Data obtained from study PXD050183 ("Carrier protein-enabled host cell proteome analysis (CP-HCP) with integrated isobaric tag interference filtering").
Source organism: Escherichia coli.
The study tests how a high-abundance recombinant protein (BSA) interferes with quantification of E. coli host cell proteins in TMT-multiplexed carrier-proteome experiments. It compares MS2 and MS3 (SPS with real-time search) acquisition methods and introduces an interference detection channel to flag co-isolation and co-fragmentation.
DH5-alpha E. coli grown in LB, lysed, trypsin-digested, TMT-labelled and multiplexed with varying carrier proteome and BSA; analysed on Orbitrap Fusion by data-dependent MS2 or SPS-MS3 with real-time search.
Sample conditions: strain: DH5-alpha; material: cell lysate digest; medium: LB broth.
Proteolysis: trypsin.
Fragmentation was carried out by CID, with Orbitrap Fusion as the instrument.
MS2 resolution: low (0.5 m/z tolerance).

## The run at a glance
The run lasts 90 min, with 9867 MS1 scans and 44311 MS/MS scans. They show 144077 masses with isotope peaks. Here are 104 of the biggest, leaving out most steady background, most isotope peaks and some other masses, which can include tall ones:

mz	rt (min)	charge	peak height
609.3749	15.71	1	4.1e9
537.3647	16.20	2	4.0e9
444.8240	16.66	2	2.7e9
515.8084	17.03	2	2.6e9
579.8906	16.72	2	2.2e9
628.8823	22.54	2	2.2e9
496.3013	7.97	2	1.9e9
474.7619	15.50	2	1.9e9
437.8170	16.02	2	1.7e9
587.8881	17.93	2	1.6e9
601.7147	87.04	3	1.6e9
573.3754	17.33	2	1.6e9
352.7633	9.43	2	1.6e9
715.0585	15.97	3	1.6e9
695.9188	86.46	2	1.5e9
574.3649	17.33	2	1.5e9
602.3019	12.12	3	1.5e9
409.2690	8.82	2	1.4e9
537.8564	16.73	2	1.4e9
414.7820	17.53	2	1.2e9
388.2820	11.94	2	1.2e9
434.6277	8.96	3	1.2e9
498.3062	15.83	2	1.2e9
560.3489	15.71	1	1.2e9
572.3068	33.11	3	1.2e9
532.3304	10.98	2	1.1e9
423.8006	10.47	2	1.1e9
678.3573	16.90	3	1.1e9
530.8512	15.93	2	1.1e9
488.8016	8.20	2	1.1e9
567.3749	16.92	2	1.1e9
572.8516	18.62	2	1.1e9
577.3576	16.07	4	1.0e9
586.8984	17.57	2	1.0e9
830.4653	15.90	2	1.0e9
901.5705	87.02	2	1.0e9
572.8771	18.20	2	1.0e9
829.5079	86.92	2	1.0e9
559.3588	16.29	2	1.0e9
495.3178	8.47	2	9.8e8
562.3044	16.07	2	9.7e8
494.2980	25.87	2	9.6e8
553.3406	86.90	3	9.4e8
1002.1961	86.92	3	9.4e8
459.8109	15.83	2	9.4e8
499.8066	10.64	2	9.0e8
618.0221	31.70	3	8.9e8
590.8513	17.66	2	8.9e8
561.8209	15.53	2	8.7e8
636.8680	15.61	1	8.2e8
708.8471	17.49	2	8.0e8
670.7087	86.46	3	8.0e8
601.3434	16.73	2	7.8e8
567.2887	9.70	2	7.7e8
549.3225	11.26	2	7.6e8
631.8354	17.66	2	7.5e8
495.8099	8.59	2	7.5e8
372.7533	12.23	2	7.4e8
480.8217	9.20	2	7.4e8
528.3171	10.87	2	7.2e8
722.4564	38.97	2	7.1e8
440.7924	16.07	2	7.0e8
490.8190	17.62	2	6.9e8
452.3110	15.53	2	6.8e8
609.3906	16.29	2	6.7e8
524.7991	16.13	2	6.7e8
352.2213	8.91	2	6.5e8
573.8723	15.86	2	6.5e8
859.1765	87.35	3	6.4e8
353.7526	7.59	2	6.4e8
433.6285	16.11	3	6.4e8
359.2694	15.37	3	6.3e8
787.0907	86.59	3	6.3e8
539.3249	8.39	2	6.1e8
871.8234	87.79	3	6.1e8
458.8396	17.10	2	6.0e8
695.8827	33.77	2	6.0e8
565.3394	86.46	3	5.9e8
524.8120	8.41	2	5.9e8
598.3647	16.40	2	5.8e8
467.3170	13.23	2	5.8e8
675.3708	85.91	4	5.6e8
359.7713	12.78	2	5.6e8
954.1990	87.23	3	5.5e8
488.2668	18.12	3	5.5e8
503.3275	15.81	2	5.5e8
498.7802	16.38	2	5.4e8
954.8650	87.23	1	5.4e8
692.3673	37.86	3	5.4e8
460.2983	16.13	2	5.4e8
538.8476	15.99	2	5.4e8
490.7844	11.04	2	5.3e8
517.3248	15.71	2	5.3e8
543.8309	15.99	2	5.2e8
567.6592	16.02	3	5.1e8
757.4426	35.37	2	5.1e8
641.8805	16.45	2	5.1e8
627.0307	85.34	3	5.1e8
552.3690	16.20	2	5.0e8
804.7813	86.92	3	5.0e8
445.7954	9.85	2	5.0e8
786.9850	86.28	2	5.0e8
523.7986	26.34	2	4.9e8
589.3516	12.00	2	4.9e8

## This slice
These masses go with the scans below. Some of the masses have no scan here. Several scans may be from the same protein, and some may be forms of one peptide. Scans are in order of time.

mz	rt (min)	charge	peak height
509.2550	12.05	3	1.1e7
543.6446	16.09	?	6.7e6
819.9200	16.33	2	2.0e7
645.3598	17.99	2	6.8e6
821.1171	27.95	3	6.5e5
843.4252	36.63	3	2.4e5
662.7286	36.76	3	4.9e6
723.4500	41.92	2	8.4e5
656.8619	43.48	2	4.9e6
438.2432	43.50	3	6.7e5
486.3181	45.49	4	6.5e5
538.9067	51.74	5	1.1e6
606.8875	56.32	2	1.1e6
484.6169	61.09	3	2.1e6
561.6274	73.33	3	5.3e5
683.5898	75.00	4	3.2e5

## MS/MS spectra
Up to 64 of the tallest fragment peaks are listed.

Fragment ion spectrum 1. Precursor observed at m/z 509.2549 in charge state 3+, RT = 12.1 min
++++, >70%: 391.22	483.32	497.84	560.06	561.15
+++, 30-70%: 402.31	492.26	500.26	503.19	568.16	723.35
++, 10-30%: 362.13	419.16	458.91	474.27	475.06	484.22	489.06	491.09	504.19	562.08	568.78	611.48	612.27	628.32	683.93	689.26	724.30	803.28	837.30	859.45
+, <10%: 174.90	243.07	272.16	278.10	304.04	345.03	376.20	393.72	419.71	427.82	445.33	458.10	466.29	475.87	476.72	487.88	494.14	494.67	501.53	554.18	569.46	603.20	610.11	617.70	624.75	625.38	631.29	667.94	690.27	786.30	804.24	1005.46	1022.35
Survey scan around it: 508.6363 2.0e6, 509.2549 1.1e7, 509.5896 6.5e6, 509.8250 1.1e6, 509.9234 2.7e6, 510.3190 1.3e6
Annotated peaks: 174.90: y(1), 304.04: y(2), 391.22: y(3), 561.15: y(5), 689.26: y(6), 345.03: y(6) 2+, 803.28: y(7), 402.31: y(7) 2+, 489.06: b(3), 560.06: b(4), 723.35: b(5), 837.30: b(6), 419.16: b(6) 2+, 483.32: b(7) 2+, 1022.35: b(8), 568.16: b(9) 2+, 786.30: y(7)-NH3, 474.27: b(7)-H2O 2+, 503.19: precursor-H2O 3+, 562.08: y(5) isotope, 690.27: y(6) isotope, 724.30: b(5) isotope, 804.24: y(7) isotope
Call: (+229.16)-GSDAYNQGLSER [near certain, 99%]

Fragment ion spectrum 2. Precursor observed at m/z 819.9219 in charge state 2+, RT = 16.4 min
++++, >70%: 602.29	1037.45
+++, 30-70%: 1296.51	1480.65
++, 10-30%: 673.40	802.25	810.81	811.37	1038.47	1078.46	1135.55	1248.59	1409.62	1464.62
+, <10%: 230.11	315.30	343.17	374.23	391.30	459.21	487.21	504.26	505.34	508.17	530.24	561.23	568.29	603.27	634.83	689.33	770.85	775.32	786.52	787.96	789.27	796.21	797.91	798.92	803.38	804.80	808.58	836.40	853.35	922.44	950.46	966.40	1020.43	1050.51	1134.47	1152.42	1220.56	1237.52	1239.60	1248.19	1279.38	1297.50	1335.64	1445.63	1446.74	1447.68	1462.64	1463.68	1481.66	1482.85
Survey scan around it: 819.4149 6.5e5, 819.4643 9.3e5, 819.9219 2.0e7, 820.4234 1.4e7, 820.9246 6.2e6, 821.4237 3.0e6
Against scan 1, the neutral mass is about 113.09 Da heavier. Recurring here: scan 1's y(5), y(6) and y(7). Moved by the same mass: scan 1's b(3) to 602.29 (b(4) here), b(4) to 673.40 (b(5) here), b(5) to 836.40 (b(6) here), b(6) to 950.46 (b(7) here), b(8) to 1135.55 (b(9) here).
Annotated peaks: 504.26: y(4), 561.23: y(5), 689.33: y(6), 803.38: y(7), 966.40: y(8), 1037.45: y(9), 1152.42: y(10), 1239.60: y(11), 1296.51: y(12), 343.17: b(1), 602.29: b(4), 673.40: b(5), 836.40: b(6), 950.46: b(7), 1078.46: b(8), 1135.55: b(9), 1248.59: b(10), 1335.64: b(11), 1464.62: b(12), 1020.43: y(9)-NH3, 1134.47: y(10)-H2O, 1446.74: b(12)-H2O, 315.30: a(1), 459.21: a(3), 922.44: a(7), 1050.51: a(8), 1220.56: a(10), 810.81: precursor-H2O 2+, 603.27: b(4) isotope, 1038.47: y(9) isotope, 1297.50: y(12) isotope
Call: (+229.16)-IGSDAYNQGLSER [near certain, 99%]

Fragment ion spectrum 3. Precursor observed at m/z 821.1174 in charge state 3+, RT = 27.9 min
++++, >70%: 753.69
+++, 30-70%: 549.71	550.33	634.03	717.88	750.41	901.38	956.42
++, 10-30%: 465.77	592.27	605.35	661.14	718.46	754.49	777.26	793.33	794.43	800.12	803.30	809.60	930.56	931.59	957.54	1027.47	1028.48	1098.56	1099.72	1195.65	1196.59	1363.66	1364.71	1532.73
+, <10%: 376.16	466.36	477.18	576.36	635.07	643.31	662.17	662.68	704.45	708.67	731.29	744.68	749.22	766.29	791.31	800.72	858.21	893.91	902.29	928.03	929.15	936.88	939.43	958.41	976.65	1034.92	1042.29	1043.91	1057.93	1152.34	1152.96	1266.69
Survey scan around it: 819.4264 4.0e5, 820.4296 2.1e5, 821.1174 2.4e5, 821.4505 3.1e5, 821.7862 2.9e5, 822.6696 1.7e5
Annotated peaks: 376.16: y(1), 477.18: y(2), 605.35: y(3), 704.45: y(4), 930.56: y(6), 465.77: y(6) 2+, 1098.56: y(8), 549.71: y(8) 2+, 1266.69: y(10), 634.03: y(10) 2+, 717.88: y(12) 2+, 753.69: y(13) 2+, 803.30: y(14) 2+, 901.38: y(16) 2+, 936.88: y(17) 2+, 956.42: b(10), 1027.47: b(11), 1195.65: b(13), 1363.66: b(15), 766.29: b(17) 2+, 929.15: b(20) 2+, 643.31: b(7)-H2O, 939.43: b(10)-NH3, 794.43: y(14)-NH3 2+ or y(14)-H2O 2+, 931.59: y(6) isotope, 957.54: b(10) isotope, 1099.72: y(8) isotope
Call: FGQGEAAPVVAPAPAPAPEVQTK(+229.16) [near certain, 99%]

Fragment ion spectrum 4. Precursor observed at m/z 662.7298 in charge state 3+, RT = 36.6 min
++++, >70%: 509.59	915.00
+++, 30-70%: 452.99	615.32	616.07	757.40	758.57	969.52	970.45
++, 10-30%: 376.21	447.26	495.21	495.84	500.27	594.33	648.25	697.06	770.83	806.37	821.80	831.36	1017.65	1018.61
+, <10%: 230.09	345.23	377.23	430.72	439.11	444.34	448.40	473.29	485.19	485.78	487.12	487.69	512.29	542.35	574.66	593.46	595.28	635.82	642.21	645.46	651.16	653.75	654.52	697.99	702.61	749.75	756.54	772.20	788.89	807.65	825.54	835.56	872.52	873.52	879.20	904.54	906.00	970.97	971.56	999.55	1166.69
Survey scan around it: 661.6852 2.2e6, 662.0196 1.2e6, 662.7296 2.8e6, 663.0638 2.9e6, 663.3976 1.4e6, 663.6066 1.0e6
Annotated peaks: 376.21: y(1), 447.26: y(2), 594.33: y(3), 757.40: y(4), 872.52: y(5), 969.52: y(6), 485.19: y(6) 2+, 821.80: y(10) 2+, 345.23: b(1), 904.54: b(4), 452.99: b(4) 2+, 1017.65: b(5), 509.59: b(5) 2+, 615.32: b(7) 2+, 697.06: b(8) 2+, 770.83: b(9) 2+, 806.37: b(10) 2+, 999.55: b(5)-H2O, 500.27: b(5)-H2O 2+, 377.23: y(1) isotope, 448.40: y(2) isotope, 595.28: y(3) isotope, 873.52: y(5) isotope, 970.45: y(6) isotope, 1018.61: b(5) isotope
Call: (+229.16)-DK(+229.16)TTIPDYFAK(+229.16) [near certain, 99%]

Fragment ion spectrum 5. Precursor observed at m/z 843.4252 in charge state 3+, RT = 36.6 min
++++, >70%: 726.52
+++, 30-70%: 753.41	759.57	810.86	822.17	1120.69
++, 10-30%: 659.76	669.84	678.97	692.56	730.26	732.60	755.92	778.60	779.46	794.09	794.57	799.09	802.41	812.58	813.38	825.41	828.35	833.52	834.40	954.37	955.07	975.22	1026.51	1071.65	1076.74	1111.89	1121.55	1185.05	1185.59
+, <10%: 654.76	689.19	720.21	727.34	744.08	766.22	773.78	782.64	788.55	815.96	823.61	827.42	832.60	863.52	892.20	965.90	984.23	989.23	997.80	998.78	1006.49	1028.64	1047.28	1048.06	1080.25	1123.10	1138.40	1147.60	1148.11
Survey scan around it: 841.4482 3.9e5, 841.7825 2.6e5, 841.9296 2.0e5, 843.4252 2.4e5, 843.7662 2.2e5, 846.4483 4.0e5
Annotated peaks: no ion series assigned
Call: no reliable match

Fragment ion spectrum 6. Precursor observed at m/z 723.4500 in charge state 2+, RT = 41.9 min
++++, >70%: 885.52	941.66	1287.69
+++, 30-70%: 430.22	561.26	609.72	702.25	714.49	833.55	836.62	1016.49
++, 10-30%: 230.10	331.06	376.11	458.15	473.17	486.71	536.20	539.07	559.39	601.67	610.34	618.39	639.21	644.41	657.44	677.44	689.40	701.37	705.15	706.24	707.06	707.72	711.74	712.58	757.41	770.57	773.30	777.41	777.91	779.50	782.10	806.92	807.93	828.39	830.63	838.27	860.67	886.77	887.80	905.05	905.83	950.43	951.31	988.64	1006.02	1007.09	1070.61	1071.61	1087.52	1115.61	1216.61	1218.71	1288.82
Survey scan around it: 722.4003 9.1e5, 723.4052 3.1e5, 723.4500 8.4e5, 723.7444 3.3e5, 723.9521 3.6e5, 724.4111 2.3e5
Annotated peaks: 376.11: y(1), 618.39: y(3), 689.40: y(4), 885.52: y(6), 1016.49: y(7), 1115.61: y(8), 331.06: b(1), 430.22: b(2), 561.26: b(3), 757.41: b(5), 828.39: b(6), 941.66: b(7), 1070.61: b(8), 714.49: precursor-H2O 2+, 1071.61: b(8) isotope
Call: (+229.16)-TVMPVALEK(+229.16) [near certain, 99%]

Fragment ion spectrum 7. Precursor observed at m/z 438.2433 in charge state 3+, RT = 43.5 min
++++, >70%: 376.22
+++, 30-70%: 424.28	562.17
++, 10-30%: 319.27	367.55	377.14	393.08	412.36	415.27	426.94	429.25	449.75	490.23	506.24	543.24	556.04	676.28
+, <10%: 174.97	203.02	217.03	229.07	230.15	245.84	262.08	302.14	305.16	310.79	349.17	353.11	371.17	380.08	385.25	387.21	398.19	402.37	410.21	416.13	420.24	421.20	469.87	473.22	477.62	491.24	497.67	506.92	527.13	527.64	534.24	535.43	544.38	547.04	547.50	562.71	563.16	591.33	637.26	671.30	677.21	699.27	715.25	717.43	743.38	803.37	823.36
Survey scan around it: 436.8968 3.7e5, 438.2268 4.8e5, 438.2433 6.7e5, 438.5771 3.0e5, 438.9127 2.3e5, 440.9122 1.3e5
Annotated peaks: 376.22: y(1), 490.23: y(2), 637.26: y(3), 319.27: y(3) 2+, 449.75: y(5) 2+, 506.24: y(6) 2+, 556.04: y(7) 2+, 203.02: b(2), 302.14: b(3), 415.27: b(4), 562.17: b(5), 676.28: b(6), 823.36: b(7), 412.36: b(7) 2+, 473.22: y(2)-NH3, 377.14: y(1) isotope, 416.13: b(4) isotope, 491.24: y(2) isotope, 677.21: b(6) isotope
Call: SDVLFNFNK(+229.16) [near certain, 99%]

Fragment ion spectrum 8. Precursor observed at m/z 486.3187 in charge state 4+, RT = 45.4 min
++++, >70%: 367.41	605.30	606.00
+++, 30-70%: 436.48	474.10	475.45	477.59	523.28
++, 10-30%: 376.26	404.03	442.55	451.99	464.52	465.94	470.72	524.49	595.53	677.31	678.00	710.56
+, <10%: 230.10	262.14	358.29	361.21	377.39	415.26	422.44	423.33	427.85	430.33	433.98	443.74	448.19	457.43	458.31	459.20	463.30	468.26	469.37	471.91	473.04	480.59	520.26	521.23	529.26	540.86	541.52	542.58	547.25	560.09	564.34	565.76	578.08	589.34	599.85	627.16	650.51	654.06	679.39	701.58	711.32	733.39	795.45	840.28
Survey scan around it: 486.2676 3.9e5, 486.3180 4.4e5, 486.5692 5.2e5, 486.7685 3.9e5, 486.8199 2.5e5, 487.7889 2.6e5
Annotated peaks: no ion series assigned
Call: no reliable match

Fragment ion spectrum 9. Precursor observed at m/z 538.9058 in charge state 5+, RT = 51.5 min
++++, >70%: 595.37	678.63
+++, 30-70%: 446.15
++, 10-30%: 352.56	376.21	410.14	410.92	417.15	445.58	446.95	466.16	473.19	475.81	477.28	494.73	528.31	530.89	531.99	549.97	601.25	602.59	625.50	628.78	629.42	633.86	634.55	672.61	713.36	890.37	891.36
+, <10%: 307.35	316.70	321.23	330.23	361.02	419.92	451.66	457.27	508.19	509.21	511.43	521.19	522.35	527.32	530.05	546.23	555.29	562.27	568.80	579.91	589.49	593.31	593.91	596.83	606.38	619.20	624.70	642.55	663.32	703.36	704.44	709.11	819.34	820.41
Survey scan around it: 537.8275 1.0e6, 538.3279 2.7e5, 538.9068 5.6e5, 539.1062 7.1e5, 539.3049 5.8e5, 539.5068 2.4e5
Compared with scan 3, the neutral mass is about 229.16 Da heavier. The peaks in common include scan 3's y(1), y(2) and y(8) 2+.
Annotated peaks: 376.21: y(1), 477.28: y(2), 549.97: y(8) 2+, 562.27: b(3), 619.20: b(4), 819.34: b(6), 890.37: b(7), 628.78: b(11) 2+, 601.25: b(4)-H2O
Call: (+229.16)-FGQGEAAPVVAPAPAPAPEVQTK(+229.16) [near certain, 99%]

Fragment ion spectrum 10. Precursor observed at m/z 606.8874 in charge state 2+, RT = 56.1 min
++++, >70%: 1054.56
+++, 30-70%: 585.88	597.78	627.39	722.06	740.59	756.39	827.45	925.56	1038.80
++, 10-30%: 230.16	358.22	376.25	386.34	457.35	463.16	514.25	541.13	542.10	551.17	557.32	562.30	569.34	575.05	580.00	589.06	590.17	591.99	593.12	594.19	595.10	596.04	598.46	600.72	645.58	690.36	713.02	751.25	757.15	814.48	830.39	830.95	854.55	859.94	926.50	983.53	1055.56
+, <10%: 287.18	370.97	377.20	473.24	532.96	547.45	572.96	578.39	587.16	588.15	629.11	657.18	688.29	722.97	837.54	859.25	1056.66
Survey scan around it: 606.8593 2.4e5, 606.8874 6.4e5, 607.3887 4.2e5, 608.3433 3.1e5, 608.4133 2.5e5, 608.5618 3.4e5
Annotated peaks: 473.24: y(4), 756.39: y(7), 827.45: y(8), 287.18: b(1), 386.34: b(2), 457.35: b(3), 514.25: b(4), 627.39: b(5), 740.59: b(6), 854.55: b(7), 925.56: b(8), 1038.80: b(9), 569.34: y(5)-NH3, 837.54: b(7)-NH3, 358.22: a(2), 597.78: precursor-H2O 2+
Call: (+229.16)-GVAGLINAIR [near certain, 99%]

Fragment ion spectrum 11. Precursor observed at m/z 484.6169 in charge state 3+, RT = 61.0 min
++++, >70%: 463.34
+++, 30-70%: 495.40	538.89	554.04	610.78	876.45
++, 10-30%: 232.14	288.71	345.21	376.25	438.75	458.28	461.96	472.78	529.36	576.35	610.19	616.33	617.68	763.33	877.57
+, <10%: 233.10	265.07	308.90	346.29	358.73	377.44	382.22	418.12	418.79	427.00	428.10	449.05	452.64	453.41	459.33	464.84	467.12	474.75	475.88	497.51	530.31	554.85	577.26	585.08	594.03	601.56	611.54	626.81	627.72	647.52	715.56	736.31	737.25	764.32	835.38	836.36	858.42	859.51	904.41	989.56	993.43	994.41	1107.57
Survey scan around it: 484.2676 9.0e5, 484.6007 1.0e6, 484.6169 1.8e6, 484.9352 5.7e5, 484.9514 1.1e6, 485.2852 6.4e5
Annotated peaks: 376.25: y(1), 463.34: y(2), 232.14: y(2) 2+, 576.35: y(3), 288.71: y(3) 2+, 345.21: y(4) 2+, 427.00: y(5) 2+, 626.81: y(9) 2+, 763.33: b(7), 382.22: b(7) 2+, 876.45: b(8), 438.75: b(8) 2+, 989.56: b(9), 495.40: b(9) 2+, 538.89: b(10) 2+, 858.42: b(8)-H2O, 377.44: y(1) isotope, 577.26: y(3) isotope, 764.32: b(7) isotope, 877.57: b(8) isotope
Call: AQSVVDYLISK(+229.16) [near certain, 99%]

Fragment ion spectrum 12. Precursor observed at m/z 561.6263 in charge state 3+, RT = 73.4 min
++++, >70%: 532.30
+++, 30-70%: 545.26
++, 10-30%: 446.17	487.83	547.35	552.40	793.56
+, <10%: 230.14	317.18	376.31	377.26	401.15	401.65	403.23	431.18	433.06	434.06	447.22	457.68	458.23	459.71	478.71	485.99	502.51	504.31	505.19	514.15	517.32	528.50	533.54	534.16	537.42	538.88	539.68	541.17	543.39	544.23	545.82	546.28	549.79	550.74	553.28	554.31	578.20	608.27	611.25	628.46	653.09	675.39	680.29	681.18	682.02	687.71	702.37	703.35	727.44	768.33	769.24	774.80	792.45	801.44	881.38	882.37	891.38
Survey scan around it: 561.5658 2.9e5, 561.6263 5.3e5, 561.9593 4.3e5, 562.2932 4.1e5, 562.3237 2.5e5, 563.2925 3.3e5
Annotated peaks: no ion series assigned
Call: unassigned

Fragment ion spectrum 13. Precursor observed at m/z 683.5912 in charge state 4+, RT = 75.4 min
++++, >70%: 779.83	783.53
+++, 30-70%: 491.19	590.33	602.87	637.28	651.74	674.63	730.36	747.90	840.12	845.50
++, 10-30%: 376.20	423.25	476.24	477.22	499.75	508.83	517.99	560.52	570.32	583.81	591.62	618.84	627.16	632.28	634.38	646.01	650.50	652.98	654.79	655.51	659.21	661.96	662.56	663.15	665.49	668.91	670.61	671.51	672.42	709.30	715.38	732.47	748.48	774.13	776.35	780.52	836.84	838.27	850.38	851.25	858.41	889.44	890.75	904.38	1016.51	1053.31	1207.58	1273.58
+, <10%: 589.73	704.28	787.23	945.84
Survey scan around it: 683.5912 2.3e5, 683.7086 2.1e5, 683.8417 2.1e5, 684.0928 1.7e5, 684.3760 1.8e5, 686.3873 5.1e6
Annotated peaks: 654.79: y(11) 2+, 704.28: y(12) 2+, 747.90: y(13) 2+, 783.53: y(14) 2+, 840.12: y(15) 2+, 560.52: y(15) 3+, 904.38: y(16) 2+, 632.28: y(17) 3+, 709.30: b(4), 838.27: b(5), 1053.31: b(7)
Call: (+229.16)-YSDNESQLASVMAHEISHVTQR [near certain, 98%]

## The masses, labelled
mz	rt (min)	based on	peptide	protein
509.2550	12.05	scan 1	(+229.16)-GSDAYNQGLSER	ompA
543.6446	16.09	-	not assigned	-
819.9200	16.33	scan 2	(+229.16)-IGSDAYNQGLSER	ompA
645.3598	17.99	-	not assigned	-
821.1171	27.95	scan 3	FGQGEAAPVVAPAPAPAPEVQTK(+229.16)	ompA
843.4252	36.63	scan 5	not assigned	-
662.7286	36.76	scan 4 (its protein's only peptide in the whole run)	(+229.16)-DK(+229.16)TTIPDYFAK(+229.16)	yihX (rests on one peptide)
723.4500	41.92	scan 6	(+229.16)-TVMPVALEK(+229.16)	malY
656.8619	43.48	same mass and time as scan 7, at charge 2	SDVLFNFNK(+229.16)	ompA
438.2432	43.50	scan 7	SDVLFNFNK(+229.16)	ompA
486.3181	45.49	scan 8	not assigned	-
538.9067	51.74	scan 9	(+229.16)-FGQGEAAPVVAPAPAPAPEVQTK(+229.16)	ompA
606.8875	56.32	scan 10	(+229.16)-GVAGLINAIR	malY
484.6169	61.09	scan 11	AQSVVDYLISK(+229.16)	ompA
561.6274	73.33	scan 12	not assigned	-
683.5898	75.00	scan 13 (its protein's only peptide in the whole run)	(+229.16)-YSDNESQLASVMAHEISHVTQR	bepA (rests on one peptide)

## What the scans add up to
- Scans 1, 2, 3, 7, 9 and 11: 5 peptides of Outer membrane protein A (ompA, P0A911). These scans cover residues 191-213, 219-227, 264-276 and 278-288 of its 346 residues.
- Scans 6 and 10: 2 peptides of Protein MalY (malY, P23256). These scans cover residues 134-142 and 378-387 of its 390 residues.